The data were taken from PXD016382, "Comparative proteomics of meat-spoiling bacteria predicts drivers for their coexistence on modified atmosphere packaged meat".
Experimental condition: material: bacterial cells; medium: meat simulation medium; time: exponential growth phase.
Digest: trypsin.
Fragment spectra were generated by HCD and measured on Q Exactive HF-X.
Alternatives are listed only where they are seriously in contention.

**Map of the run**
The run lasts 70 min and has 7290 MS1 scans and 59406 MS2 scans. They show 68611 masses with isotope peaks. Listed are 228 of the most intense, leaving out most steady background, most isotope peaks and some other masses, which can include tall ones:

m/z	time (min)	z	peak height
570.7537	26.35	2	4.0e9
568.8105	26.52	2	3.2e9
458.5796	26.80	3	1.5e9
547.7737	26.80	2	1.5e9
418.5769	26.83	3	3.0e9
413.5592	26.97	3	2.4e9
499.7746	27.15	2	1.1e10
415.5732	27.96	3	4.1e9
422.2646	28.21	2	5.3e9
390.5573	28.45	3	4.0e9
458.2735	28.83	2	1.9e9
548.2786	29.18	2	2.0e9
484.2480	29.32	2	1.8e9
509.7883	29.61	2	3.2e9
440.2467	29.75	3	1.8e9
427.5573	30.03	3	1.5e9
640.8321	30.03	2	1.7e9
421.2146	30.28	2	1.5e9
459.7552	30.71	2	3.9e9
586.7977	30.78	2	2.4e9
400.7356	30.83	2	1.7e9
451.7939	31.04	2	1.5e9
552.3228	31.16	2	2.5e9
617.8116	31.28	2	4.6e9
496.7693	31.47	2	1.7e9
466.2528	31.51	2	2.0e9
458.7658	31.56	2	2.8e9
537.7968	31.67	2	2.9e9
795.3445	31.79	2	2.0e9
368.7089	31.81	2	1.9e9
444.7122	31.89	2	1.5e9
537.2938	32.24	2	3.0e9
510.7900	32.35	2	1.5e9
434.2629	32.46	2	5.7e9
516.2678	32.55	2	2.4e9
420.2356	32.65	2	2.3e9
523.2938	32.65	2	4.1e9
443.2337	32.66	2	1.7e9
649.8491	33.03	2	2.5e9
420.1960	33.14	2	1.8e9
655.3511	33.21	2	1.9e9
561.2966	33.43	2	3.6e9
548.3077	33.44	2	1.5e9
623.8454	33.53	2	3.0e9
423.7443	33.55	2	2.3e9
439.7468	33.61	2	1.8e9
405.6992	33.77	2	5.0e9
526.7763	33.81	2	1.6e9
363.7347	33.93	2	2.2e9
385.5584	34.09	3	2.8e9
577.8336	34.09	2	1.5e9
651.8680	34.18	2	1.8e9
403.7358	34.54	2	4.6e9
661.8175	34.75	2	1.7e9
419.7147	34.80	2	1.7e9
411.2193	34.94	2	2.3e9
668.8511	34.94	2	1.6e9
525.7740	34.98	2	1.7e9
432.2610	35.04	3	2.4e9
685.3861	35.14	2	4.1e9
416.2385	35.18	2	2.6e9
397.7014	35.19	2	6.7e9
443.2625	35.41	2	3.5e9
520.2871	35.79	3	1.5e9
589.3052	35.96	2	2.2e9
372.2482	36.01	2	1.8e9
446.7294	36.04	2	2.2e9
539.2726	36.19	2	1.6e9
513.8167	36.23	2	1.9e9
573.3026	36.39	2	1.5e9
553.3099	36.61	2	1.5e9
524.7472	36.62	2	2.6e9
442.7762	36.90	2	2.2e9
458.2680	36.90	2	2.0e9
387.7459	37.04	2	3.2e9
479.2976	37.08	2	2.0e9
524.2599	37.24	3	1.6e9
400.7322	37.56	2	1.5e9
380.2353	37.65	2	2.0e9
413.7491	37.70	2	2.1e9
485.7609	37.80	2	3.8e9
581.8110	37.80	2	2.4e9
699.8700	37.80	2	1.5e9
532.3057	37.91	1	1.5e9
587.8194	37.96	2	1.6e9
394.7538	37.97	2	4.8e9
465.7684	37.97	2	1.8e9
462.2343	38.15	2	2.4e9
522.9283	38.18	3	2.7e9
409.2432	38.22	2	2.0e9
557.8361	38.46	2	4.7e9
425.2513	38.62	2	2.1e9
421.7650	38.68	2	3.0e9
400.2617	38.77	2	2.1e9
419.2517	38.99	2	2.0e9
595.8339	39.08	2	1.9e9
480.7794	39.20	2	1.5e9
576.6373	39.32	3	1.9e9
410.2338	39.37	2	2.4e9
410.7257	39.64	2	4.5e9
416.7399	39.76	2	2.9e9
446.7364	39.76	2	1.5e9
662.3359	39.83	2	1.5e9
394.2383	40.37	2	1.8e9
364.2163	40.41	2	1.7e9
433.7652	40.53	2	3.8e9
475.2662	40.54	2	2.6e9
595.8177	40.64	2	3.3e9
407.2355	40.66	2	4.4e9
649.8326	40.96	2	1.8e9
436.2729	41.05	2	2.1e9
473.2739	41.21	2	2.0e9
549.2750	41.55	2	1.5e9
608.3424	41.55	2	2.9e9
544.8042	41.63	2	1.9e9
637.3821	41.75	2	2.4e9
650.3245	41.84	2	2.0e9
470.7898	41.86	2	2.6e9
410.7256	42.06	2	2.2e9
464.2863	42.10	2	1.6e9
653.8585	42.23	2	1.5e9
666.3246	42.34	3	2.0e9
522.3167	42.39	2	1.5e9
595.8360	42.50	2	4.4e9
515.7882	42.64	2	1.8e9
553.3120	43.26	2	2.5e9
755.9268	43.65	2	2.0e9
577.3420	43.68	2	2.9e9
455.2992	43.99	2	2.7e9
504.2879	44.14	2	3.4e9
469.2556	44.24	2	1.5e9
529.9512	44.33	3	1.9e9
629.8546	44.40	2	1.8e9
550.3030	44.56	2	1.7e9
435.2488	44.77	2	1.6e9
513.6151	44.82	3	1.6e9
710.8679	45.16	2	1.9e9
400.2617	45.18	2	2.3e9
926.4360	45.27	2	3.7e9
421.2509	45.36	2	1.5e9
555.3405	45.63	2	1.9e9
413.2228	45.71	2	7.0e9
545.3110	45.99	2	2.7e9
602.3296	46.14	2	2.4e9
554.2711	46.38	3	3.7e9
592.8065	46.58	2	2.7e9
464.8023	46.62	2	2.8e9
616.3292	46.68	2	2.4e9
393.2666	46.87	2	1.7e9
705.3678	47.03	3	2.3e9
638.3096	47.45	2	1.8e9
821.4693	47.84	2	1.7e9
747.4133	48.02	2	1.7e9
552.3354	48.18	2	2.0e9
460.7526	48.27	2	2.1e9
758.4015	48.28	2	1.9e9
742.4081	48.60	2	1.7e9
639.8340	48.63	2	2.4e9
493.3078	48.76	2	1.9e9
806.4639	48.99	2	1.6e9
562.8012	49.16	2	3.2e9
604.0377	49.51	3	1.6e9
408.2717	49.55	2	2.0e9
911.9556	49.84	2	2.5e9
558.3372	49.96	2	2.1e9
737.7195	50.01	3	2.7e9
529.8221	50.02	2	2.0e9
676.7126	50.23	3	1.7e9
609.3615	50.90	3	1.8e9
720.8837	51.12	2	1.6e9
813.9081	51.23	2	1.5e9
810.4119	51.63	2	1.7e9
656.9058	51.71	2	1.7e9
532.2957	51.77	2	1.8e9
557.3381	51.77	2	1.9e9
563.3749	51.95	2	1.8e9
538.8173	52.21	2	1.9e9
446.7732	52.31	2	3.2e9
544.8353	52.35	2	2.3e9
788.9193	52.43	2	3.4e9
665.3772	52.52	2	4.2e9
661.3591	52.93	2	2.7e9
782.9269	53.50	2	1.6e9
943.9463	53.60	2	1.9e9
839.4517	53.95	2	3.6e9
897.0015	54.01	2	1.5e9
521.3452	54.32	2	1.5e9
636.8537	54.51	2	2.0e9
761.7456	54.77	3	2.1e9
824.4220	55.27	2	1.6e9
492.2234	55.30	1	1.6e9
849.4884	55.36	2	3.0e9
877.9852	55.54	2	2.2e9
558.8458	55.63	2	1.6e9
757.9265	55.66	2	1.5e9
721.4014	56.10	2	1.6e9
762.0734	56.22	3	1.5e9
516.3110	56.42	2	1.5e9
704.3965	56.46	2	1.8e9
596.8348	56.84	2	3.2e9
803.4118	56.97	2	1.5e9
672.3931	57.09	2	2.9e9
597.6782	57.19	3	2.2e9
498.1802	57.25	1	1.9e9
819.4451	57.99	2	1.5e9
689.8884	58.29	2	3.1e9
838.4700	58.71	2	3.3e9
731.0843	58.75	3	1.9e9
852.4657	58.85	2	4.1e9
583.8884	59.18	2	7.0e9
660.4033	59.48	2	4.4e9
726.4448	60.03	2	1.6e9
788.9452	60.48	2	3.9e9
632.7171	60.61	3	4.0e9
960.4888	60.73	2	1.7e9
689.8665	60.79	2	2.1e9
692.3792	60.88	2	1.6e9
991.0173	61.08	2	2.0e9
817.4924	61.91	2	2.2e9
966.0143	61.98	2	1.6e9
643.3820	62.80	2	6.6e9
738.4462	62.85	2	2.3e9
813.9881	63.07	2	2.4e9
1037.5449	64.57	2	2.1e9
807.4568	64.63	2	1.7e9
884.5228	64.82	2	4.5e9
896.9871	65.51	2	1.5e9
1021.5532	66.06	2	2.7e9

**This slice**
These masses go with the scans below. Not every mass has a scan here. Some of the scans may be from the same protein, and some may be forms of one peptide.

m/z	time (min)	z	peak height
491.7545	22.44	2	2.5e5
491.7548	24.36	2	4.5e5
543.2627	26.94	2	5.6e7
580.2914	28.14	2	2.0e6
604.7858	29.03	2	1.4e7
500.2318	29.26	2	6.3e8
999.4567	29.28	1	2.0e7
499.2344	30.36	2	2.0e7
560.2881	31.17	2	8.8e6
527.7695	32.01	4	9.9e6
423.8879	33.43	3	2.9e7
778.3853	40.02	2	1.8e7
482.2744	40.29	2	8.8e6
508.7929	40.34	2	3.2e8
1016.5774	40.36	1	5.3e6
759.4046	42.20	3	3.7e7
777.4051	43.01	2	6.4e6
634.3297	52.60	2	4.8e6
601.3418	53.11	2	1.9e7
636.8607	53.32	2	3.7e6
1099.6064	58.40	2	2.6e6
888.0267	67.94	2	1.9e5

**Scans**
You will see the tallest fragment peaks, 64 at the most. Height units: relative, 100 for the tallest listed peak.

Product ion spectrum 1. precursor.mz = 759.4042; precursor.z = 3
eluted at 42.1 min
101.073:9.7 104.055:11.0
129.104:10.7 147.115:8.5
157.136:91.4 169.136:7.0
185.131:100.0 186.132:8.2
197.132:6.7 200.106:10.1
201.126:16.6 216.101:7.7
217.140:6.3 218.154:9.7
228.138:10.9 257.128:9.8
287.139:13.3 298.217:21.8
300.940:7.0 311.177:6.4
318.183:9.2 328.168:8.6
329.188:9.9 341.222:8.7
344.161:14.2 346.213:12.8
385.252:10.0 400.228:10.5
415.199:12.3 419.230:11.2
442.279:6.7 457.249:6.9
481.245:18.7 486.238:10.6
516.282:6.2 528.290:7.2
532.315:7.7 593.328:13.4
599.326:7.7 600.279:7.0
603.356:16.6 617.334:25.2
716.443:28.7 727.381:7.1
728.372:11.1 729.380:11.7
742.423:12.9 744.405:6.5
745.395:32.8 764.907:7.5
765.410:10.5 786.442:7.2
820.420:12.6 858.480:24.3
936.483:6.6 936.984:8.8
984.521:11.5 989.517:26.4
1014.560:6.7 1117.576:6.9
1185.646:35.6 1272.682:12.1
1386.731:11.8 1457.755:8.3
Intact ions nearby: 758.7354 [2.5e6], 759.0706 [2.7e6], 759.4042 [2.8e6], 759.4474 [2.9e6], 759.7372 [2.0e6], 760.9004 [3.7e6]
Top hit: none found

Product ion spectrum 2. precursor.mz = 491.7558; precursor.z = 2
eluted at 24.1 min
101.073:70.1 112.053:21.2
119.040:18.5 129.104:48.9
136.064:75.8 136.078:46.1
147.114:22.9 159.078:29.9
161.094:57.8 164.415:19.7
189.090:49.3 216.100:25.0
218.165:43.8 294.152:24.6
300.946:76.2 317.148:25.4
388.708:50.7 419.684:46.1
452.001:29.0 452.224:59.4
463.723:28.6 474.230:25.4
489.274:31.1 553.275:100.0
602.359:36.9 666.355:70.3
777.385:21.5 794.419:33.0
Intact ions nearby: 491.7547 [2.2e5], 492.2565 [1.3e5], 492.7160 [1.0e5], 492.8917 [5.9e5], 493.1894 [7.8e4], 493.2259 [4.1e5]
Top hit: TSQITSAM[+15.9949]K
How sure: confident
Identified fragments:
553.28,y5
666.36,y6
101.07,Q immonium
452.22,y4
161.09,a2
388.71,y7-H2O(2+)
189.09,b2
129.10,y1-H2O
602.36,y6-CH4SO
794.42,y7
489.27,y5-CH4SO
159.08,int SA
317.15,b3
216.10,int SQ
294.15,y2
147.11,y1
777.39,y7-NH3

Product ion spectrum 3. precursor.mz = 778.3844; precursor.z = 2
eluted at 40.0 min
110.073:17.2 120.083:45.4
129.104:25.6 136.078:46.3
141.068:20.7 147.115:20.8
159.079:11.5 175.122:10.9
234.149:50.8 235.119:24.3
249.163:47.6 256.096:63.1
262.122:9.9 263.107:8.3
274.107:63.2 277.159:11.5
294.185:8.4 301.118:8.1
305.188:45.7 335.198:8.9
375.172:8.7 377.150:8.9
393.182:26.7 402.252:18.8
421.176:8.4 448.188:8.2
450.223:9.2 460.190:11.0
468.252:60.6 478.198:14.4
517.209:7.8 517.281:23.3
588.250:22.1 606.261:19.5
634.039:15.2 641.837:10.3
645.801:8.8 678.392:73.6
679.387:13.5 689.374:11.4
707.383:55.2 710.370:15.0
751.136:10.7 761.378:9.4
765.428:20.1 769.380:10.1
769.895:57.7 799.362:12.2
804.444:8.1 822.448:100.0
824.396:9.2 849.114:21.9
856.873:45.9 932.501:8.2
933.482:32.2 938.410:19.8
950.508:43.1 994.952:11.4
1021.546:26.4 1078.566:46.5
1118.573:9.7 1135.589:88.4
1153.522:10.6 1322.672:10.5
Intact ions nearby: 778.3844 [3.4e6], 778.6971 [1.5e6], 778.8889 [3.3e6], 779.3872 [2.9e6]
Top hit: GTDFGGAQGSPIYASK
How sure: confident
Identified fragments:
822.45,y8
1135.59,y12
678.39,y6
274.11,b3
256.10,b3-H2O
468.25,y4
234.15,y2
249.16,int IY-CO
1078.57,y11
136.08,Y immonium
305.19,y3
120.08,F immonium
950.51,y9
933.48,y9-NH3
393.18,a4
1021.55,y10
129.10,y1-H2O
588.25,b7-H2O
147.12,y1
141.07,b2-H2O
765.43,y7
606.26,b7
478.20,b5
159.08,b2
277.16,int IY
460.19,b5-H2O
641.84,y13(2+)
769.38,parent-H2O(2+)
262.12,int FGG
1118.57,y12-NH3
377.15,int DFGG
421.18,b4
263.11,int DF
932.50,y9-H2O
804.44,y8-H2O
517.21,b6-H2O

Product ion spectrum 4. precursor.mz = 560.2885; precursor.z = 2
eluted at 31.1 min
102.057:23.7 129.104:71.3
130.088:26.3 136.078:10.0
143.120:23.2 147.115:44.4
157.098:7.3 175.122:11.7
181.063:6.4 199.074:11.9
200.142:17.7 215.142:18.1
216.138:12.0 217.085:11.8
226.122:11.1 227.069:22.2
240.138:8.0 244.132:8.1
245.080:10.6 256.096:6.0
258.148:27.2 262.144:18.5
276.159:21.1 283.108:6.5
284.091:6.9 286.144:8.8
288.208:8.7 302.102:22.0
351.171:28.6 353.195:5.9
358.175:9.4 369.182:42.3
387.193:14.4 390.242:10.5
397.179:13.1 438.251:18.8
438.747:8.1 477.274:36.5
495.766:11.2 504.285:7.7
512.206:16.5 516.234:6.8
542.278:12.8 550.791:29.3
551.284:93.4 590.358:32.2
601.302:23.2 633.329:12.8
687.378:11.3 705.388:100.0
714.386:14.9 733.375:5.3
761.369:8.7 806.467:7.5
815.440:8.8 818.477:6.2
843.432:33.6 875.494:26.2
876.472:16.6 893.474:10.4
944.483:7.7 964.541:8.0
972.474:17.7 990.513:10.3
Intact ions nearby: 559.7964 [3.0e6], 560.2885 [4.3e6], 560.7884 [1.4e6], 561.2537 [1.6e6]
Top hit: KEEEEKAEK
How sure: tentative
Identified fragments:
551.28,parent-H2O(2+)
129.10,y1-H2O
147.12,y1
369.18,b3-H2O
258.15,b2
130.09,y1-NH3
102.06,E immonium
276.16,y2
387.19,b3
240.14,b2-H2O
516.23,b4
733.38,y6

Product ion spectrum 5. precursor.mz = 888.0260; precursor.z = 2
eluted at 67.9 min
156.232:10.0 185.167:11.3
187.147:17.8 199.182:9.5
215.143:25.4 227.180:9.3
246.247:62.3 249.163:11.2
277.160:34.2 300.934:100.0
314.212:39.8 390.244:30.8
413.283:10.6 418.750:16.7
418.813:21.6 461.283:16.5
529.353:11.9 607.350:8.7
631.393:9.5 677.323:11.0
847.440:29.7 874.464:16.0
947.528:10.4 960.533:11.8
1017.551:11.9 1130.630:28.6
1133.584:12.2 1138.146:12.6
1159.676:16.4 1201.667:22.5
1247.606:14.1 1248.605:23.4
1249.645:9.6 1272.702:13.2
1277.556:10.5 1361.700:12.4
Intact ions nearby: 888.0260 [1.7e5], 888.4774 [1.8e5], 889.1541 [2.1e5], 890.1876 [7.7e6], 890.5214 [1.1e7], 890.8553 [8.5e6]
Top hit: YLILAAGLIGIDQWTK
How sure: confident
Identified fragments:
277.16,b2
390.24,b3
847.44,y7
1130.63,y10
1201.67,y11
1272.70,y12
960.53,y8
249.16,a2
677.32,y5

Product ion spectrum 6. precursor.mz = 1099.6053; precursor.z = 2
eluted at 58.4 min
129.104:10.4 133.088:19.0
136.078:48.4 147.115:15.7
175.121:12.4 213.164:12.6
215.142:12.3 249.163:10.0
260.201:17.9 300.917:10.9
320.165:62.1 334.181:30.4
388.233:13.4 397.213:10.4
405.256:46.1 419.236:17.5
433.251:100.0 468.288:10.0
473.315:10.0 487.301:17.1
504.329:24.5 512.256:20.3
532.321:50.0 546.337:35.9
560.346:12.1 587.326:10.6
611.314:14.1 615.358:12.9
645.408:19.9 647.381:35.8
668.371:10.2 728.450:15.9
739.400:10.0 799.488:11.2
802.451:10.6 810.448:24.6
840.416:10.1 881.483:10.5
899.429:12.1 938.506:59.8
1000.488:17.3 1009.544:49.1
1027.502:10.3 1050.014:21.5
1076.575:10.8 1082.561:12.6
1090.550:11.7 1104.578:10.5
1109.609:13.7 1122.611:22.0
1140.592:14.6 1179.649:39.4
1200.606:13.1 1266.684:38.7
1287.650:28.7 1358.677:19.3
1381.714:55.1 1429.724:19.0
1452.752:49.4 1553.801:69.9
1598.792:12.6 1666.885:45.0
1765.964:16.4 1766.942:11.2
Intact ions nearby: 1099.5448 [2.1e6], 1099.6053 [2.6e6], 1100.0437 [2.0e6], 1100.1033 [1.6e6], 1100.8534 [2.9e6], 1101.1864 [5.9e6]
Top hit: VGYIVLTADSGLAGAYSSNVIK
How sure: confident
Identified fragments:
433.25,b4
1553.80,y16
320.17,b3
938.51,y9
1381.71,y14
532.32,b5
1452.75,y15
1009.54,y10
136.08,Y immonium
405.26,a4
1666.89,y17
1179.65,y12
1266.68,y13
647.38,y6
334.18,int GYI
810.45,y7
645.41,b6
260.20,y2
1765.96,y18
728.45,b7-H2O
147.12,y1
213.16,int IV
215.14,int LT
560.35,y5
799.49,b8-H2O
1076.58,b11
881.48,y8
129.10,a2
473.32,y4

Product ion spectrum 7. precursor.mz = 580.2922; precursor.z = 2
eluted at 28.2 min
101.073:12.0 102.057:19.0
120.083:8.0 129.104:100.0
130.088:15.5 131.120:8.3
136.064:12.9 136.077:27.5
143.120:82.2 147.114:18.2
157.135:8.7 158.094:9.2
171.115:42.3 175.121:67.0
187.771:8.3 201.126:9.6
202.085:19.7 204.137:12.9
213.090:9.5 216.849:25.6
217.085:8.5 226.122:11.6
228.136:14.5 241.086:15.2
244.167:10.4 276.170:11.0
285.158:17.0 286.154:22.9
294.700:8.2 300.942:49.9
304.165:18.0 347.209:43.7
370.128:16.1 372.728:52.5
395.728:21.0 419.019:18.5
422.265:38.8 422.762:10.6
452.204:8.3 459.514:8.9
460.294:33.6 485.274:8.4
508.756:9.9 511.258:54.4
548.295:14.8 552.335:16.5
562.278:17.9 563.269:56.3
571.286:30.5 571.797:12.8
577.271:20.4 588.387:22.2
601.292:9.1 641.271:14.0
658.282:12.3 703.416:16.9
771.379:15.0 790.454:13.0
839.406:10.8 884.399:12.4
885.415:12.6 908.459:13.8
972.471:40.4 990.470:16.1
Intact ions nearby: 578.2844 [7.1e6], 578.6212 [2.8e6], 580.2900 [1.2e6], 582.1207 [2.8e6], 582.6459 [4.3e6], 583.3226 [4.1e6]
Top hit: [-17.0265]-QEESDKLATR
How sure: confident
Identified fragments:
175.12,y1
347.21,y3
460.29,y4
571.29,parent-H2O(2+)
588.39,y5
395.73,y7(2+)
102.06,E immonium
703.42,y6
370.13,b3
241.09,b2
790.45,y7
884.40,b8
101.07,Q immonium
276.17,y2
213.09,a2
158.09,y1-NH3
294.70,y5(2+)

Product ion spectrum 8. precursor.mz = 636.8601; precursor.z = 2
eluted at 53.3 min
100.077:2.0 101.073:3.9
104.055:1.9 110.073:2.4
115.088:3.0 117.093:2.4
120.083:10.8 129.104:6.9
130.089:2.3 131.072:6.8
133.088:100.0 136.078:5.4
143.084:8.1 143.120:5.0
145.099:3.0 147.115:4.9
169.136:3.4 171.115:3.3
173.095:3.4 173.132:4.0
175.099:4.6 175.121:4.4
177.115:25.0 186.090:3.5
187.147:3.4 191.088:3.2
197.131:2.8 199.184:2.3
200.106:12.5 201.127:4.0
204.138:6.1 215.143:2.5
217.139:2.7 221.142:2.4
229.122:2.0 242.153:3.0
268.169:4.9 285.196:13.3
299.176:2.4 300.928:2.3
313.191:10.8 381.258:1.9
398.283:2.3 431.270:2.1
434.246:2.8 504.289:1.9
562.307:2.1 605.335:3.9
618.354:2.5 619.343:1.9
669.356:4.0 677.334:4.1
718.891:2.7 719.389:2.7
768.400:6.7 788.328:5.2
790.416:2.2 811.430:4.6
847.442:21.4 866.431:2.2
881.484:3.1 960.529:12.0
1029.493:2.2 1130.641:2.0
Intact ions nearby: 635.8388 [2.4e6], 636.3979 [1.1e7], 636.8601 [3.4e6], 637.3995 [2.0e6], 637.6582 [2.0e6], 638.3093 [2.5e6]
Relative to scan 5, this peptide measures about 502.33 Da lighter. Recurring here: scan 5's y5, y7, y8 and y10.
Top hit: AAGLIGIDQWTK
How sure: confident
Identified fragments:
847.44,y7
285.20,a4
200.11,b3
960.53,y8
313.19,b4
143.08,b2
129.10,y1-H2O
147.12,y1
677.33,y5
101.07,Q immonium
242.15,int AGL
115.09,a2
434.25,y3
130.09,y1-NH3
790.42,y6
562.31,y4
1130.64,y10

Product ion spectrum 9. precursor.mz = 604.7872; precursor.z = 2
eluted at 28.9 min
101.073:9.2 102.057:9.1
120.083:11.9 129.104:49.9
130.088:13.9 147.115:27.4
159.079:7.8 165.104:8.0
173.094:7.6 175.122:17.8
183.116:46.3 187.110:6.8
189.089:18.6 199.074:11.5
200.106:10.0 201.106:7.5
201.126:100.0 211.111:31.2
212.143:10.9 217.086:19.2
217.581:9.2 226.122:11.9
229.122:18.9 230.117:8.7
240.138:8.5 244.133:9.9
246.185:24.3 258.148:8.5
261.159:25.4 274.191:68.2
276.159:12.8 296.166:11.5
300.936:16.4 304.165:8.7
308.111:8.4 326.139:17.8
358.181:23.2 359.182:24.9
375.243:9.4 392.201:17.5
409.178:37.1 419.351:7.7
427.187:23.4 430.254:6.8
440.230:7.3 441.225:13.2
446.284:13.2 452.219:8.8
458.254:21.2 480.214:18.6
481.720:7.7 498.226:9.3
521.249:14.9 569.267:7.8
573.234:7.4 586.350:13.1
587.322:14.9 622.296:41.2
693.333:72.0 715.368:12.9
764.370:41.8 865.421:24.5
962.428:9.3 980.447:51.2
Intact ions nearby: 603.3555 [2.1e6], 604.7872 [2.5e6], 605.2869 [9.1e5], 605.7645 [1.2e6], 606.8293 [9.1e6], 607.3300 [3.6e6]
Top hit: EVDTAATEMNK
How sure: confident
Identified fragments:
201.13,a2
693.33,y6
980.45,y9
129.10,y1-H2O
764.37,y7
622.30,y5
211.11,b2-H2O
147.12,y1
261.16,y2
865.42,y8
427.19,b4-H2O
217.09,int DT
229.12,b2
189.09,int DT-CO
326.14,b3-H2O
392.20,y3
521.25,y4
130.09,y1-NH3
199.07,int DT-H2O
244.13,y2-NH3
498.23,b5-H2O
102.06,a1
569.27,b6-H2O
481.72,y9-H2O(2+)
173.09,int TA

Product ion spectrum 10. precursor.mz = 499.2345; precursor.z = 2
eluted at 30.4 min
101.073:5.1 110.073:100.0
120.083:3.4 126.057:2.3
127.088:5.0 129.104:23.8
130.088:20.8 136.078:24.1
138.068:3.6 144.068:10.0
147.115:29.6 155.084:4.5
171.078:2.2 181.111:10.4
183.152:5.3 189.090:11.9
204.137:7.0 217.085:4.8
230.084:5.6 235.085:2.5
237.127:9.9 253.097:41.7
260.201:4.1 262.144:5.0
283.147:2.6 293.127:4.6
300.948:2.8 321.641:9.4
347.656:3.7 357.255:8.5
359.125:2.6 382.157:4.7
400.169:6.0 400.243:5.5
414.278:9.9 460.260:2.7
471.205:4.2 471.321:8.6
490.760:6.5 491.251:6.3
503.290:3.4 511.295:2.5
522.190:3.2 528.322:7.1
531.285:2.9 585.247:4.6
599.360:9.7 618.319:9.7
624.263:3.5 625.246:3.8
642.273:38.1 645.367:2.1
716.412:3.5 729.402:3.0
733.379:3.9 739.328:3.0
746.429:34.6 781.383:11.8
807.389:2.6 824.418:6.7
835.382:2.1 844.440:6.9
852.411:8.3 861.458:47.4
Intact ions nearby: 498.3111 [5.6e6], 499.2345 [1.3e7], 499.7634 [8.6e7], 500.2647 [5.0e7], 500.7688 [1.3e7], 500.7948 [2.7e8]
Top hit: DTYDDQIK
How sure: confident
Identified fragments:
147.12,y1
136.08,Y immonium
129.10,y1-H2O
130.09,y1-NH3
189.09,a2
781.38,y6
618.32,y5
101.07,Q immonium
217.09,b2
260.20,y2
503.29,y4

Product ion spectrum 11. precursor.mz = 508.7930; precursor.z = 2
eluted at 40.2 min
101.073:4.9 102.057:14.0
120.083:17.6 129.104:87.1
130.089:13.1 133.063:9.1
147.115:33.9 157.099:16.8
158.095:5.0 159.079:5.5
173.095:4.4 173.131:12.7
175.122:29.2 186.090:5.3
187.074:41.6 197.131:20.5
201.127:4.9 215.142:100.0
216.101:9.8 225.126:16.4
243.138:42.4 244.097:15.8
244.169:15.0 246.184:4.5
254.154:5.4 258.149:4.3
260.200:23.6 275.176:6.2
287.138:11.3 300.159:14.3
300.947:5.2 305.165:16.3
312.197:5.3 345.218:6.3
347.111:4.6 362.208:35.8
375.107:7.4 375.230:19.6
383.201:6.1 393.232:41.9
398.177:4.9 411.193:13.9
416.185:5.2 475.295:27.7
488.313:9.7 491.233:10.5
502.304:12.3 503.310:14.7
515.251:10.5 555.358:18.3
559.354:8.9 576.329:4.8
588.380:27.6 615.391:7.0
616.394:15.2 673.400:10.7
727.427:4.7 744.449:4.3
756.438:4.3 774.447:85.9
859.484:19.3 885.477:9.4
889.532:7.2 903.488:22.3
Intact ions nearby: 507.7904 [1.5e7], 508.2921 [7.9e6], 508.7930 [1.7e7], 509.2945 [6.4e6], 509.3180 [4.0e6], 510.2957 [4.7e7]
Top hit: IETNAIDLK
How sure: confident
Identified fragments:
215.14,a2
129.10,y1-H2O
774.45,y7
243.14,b2
147.12,y1
260.20,y2
903.49,y8
375.23,y3
225.13,b2-H2O
300.16,int AID
102.06,E immonium
130.09,y1-NH3
287.14,int TNA
673.40,y6
488.31,y4
885.48,y8-H2O
559.35,y5
416.19,int ETNA
756.44,y7-H2O

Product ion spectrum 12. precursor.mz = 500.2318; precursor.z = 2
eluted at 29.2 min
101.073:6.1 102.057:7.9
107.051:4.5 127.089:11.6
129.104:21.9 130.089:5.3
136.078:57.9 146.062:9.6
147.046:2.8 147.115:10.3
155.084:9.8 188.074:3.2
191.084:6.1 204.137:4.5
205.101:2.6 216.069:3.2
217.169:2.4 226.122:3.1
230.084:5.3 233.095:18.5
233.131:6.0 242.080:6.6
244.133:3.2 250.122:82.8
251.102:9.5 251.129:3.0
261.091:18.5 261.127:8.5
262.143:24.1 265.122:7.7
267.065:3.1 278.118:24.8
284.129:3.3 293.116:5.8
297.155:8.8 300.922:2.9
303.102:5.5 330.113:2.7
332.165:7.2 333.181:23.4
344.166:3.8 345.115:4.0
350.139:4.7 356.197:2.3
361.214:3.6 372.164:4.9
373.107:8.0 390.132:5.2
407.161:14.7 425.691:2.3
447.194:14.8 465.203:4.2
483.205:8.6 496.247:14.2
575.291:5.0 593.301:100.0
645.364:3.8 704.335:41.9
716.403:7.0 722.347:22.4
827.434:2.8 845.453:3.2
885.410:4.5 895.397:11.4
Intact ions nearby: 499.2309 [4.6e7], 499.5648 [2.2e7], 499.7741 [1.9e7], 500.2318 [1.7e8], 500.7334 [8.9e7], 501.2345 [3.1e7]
Top hit: NYEPYADK
How sure: confident
Identified fragments:
593.30,y5
250.12,a2
136.08,Y immonium
704.34,y6-H2O
278.12,b2
262.14,y2
333.18,y3
722.35,y6
129.10,y1-H2O
261.09,b2-NH3
447.19,int PYAD
407.16,b3
496.25,y4
147.12,y1
297.16,y5(2+)
261.13,int PY
102.06,E immonium
265.12,int YE-CO
332.17,int PYA
233.13,int PY-CO
293.12,int YE
130.09,y1-NH3
390.13,b3-NH3
575.29,y5-H2O
350.14,int YAD
885.41,y7
244.13,y2-H2O

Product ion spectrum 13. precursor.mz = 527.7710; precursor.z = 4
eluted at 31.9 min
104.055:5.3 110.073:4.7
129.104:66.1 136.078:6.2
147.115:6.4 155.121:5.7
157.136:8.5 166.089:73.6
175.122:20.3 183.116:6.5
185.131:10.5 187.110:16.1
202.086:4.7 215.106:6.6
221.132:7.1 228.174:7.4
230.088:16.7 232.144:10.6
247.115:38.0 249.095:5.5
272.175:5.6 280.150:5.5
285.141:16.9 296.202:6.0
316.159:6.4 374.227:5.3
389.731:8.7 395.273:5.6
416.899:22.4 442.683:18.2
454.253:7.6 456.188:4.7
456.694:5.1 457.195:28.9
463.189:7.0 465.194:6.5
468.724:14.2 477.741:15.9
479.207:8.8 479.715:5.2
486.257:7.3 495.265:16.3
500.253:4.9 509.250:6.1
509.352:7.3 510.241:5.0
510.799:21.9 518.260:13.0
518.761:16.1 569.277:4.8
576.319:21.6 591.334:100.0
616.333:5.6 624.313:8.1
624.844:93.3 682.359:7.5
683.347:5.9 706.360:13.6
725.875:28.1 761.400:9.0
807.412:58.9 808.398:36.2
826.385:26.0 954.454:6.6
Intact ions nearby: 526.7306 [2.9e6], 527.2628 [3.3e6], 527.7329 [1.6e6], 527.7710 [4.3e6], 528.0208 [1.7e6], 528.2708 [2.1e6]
Top hit: LASNNSASDPMLENRPVHR
How sure: confident
Identified fragments:
624.84,y10(2+)
725.88,y12(2+)
416.90,y10(3+)
510.80,y8(2+)
576.32,y9(2+)
175.12,y1
185.13,b2
761.40,y13(2+)
389.73,y6(2+)
157.14,a2
454.25,y7(2+)
682.36,y11(2+)
616.33,y10-NH3(2+)
104.06,M immonium
500.25,b5
569.28,b6-H2O
110.07,H immonium

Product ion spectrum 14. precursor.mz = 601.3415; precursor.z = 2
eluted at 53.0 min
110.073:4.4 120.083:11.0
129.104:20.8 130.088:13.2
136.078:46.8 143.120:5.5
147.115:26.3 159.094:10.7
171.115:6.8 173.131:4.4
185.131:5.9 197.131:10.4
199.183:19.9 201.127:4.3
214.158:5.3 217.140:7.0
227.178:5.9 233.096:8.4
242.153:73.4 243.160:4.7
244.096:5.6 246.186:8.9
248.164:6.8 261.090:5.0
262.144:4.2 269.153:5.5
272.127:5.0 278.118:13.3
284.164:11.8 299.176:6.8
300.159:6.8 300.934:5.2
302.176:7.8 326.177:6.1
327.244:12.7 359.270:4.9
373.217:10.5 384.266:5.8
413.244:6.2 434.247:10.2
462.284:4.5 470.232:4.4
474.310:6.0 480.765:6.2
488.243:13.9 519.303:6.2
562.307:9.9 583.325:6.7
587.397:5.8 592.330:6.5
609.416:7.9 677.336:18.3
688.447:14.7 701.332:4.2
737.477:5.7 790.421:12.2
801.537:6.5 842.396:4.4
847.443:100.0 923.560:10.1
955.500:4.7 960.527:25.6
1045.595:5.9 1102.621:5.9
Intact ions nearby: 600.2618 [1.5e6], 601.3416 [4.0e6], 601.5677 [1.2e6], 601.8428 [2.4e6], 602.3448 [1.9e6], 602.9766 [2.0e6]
Relative to scan 8, this peptide measures about 71.04 Da lighter. Recurring here: that scan's y1, y3, y4, y5, y6, y7 and y8. Shifted by that mass: scan 8's b4 to 242.15 (b3 here).
Top hit: AGLIGIDQWTK
How sure: confident
Identified fragments:
847.44,y7
242.15,b3
147.12,y1
960.53,y8
129.10,y1-H2O
199.18,int LI-CO
677.34,y5
130.09,y1-NH3
790.42,y6
159.09,W immonium
434.25,y3
562.31,y4
171.12,int GL
248.16,y2
592.33,parent-H2O(2+)
480.77,y8(2+)
227.18,int LI
244.10,int DQ
143.12,int GL-CO
214.16,a3
243.16,b3 iso1

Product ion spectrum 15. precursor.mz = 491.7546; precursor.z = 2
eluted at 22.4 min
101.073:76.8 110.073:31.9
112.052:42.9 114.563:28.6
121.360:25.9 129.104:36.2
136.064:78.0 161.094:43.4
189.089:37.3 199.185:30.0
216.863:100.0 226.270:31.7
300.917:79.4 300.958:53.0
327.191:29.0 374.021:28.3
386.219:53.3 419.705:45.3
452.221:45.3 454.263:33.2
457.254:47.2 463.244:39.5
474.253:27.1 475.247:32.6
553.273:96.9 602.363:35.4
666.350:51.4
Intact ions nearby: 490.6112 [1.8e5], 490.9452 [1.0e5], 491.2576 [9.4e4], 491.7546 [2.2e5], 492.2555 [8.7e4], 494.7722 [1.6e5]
The same precursor as scan 2, but 2 min earlier. The peaks in common include that scan's b2, y4, y5 and y6.
Top hit: TSQITSAM[+15.9949]K
How sure: confident
Identified fragments:
553.27,y5
666.35,y6
452.22,y4
161.09,a2
189.09,b2

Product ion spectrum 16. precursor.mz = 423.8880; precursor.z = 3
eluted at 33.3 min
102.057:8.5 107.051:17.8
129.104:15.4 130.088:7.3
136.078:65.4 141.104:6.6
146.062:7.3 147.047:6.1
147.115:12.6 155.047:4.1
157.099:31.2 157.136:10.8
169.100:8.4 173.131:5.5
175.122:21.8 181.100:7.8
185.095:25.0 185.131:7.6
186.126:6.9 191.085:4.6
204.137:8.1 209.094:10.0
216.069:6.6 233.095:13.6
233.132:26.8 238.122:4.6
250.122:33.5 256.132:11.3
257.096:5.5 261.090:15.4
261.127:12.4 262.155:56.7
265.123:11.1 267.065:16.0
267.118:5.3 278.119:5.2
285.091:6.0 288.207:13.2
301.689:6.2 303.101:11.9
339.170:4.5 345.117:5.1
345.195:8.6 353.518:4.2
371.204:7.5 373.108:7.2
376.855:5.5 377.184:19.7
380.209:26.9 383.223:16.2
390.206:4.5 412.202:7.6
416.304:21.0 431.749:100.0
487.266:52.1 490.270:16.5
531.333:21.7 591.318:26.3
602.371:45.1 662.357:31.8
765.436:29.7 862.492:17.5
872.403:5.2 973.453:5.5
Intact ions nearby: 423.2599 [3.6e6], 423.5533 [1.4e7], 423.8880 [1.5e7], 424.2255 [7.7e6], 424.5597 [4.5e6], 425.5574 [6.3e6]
Top hit: NYEPYADKIR isolated at M+1
How sure: confident
Identified fragments:
431.75,y7(2+)
136.08,Y immonium
487.27,y8-H2O(2+)
602.37,y5
250.12,a2
765.44,y6
233.13,int PY-CO
175.12,y1
531.33,y4
416.30,y3
862.49,y7
383.22,y6(2+)
261.09,b2-NH3
288.21,y2
261.13,int PY
102.06,E immonium
301.69,y5(2+)
278.12,b2

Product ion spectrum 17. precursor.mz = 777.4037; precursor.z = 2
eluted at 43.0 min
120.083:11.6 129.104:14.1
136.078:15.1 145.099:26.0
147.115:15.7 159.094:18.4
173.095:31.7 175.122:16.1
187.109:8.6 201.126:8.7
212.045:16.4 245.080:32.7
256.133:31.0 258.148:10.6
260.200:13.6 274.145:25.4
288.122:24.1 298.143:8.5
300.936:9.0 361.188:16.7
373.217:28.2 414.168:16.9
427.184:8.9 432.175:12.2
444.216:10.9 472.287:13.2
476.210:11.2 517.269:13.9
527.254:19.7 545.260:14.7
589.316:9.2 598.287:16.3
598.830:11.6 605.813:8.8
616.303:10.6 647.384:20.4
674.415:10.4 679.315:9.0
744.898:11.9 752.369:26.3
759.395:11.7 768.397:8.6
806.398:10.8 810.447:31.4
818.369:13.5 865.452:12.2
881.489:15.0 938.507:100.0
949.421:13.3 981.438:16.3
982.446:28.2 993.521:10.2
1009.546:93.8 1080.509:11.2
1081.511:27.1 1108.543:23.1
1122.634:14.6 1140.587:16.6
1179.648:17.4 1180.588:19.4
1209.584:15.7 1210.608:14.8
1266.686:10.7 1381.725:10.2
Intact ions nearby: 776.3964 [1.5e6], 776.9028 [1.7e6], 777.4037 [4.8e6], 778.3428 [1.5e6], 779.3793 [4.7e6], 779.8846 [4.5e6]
Compared with scan 6, the neutral mass is about 644.40 Da lighter. The peaks in common include that scan's y6, y7, y8, y9, y10, y12, y13 and y14. Shifted by that mass: that scan's b11 to 432.18 (b5 here).
Top hit: TADSGLAGAYSSNVIK
How sure: confident
Identified fragments:
938.51,y9
1009.55,y10
173.10,b2
810.45,y7
145.10,a2
288.12,b3
647.38,y6
527.25,b6-H2O
1179.65,y12
414.17,b5-H2O
598.29,b7-H2O
147.12,y1
136.08,Y immonium
881.49,y8
545.26,b6
1122.63,y11
129.10,y1-H2O
517.27,a6
260.20,y2
432.18,b5
1266.69,y13
258.15,int SGL
616.30,b7
1381.73,y14
768.40,parent-H2O(2+)

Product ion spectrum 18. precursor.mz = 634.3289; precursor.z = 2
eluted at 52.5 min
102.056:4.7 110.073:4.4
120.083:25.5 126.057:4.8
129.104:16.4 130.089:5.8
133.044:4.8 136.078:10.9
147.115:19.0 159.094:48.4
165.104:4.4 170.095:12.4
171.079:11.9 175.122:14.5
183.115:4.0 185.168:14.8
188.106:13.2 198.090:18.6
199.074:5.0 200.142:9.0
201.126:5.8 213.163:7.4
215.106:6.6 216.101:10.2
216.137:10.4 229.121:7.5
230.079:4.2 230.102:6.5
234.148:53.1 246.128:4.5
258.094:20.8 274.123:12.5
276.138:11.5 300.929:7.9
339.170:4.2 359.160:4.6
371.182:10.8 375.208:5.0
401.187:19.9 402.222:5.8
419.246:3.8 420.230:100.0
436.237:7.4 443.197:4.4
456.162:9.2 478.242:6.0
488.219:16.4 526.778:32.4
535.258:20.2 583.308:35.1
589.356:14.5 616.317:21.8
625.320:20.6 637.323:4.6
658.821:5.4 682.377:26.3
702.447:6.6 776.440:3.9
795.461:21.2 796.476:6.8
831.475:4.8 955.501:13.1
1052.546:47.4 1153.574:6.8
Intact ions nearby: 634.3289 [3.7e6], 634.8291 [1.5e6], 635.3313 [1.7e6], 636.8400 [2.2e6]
Top hit: QSPC[+57.0215]LVFFNR
How sure: confident
Identified fragments:
1052.55,y8
583.31,y4
526.78,y8(2+)
682.38,y5
120.08,F immonium
795.46,y6
625.32,parent-H2O(2+)
198.09,b2-H2O
175.12,y1
188.11,a2
955.50,y7
371.18,int PC[+57.0215]L
216.10,b2
456.16,b4-NH3
436.24,y3
199.07,b2-NH3
133.04,C(cam) immonium

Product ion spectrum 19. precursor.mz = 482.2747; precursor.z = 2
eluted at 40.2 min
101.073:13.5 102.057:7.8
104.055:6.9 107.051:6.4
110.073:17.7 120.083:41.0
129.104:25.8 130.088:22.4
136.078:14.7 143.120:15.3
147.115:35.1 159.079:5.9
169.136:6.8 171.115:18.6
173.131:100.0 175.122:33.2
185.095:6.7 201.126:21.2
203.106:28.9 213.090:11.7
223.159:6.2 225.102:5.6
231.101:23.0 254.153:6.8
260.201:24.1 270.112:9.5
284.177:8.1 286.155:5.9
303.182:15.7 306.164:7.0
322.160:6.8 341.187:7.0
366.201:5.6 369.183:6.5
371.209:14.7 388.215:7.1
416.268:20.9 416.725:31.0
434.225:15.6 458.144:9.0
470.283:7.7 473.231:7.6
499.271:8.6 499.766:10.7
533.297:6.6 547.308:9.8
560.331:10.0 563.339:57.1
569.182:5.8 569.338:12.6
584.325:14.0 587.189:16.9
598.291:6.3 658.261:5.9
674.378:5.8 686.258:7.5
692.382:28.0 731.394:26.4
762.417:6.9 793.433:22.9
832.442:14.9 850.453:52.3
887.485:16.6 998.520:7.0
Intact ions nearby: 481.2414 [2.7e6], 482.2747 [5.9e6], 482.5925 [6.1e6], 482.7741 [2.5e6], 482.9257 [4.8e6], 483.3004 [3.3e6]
Top hit: LGTEFIQR
How sure: confident
Identified fragments:
563.34,y4
850.45,y7
120.08,F immonium
175.12,y1
416.73,y7-H2O(2+)
692.38,y5
793.43,y6
416.27,y3
171.12,b2
303.18,y2
143.12,a2
832.44,y7-H2O
101.07,Q immonium
102.06,E immonium
388.22,y6-H2O(2+)
254.15,b3-H2O
286.16,y2-NH3
674.38,y5-H2O
Another precursor seems to contribute: SLTEQGVFNVSHK, 3+, precursor 482.59. Ions: y1 147.12, b2 201.13, y2 284.18, y3 371.21, y5 584.33, y6 731.39, y8 887.49

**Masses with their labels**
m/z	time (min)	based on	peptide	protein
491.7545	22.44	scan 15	TSQITSAM[+15.9949]K	atpG
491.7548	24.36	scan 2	TSQITSAM[+15.9949]K	atpG
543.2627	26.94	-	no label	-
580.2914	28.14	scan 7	[-17.0265]-QEESDKLATR	Secreted cell wall DL-endopeptidase (A0A1D2KLN8)
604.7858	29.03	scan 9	EVDTAATEMNK	Secreted cell wall DL-endopeptidase (A0A1D2KLN8)
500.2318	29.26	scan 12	NYEPYADK	atpG
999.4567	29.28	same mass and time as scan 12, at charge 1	NYEPYADK	atpG
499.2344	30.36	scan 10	DTYDDQIK	Secreted cell wall DL-endopeptidase (A0A1D2KLN8)
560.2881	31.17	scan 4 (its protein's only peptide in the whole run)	KEEEEKAEK (uncertain)	Penicillin-binding protein (A0AAW8REA8), if the peptide is right (rests on one peptide)
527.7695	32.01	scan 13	LASNNSASDPMLENRPVHR	atpG
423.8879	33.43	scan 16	NYEPYADKIR isolated at M+1	atpG
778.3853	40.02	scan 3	GTDFGGAQGSPIYASK	Secreted cell wall DL-endopeptidase (A0A1D2KLN8)
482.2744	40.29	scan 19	LGTEFIQR	Dithiol-disulfide isomerase (A0A2X0R2K8)
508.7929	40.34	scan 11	IETNAIDLK	Secreted cell wall DL-endopeptidase (A0A1D2KLN8)
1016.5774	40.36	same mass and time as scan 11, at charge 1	IETNAIDLK	Secreted cell wall DL-endopeptidase (A0A1D2KLN8)
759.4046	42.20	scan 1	no label	-
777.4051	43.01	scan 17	TADSGLAGAYSSNVIK	atpG
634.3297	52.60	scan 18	QSPC[+57.0215]LVFFNR	Dithiol-disulfide isomerase (A0A2X0R2K8)
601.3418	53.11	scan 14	AGLIGIDQWTK	lspA
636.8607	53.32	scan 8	AAGLIGIDQWTK	lspA
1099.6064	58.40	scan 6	VGYIVLTADSGLAGAYSSNVIK	atpG
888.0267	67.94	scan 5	YLILAAGLIGIDQWTK	lspA

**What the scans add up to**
- Scans 2, 6, 12, 13, 15, 16 and 17: 6 peptides of ATP synthase gamma chain (atpG, A0A1D2LG36). These scans cover residues 17-25, 41-50 and 56-96 of its 287 residues.
- Scans 3, 7, 9, 10 and 11: 5 peptides of Secreted cell wall DL-endopeptidase (CNY62_05650, A0A1D2KLN8). These scans cover residues 26-33, 71-80, 151-161, 173-181 and 329-344 of its 433 residues.
- Scans 5, 8 and 14: 3 peptides of Lipoprotein signal peptidase (lspA, A0A2X0S0N5). These scans cover residues 21-36 of its 181 residues.
- Scans 18 and 19: 2 peptides of Dithiol-disulfide isomerase (BTBSAS_90032, A0A2X0R2K8). These scans cover residues 87-94 and 153-162 of its 260 residues.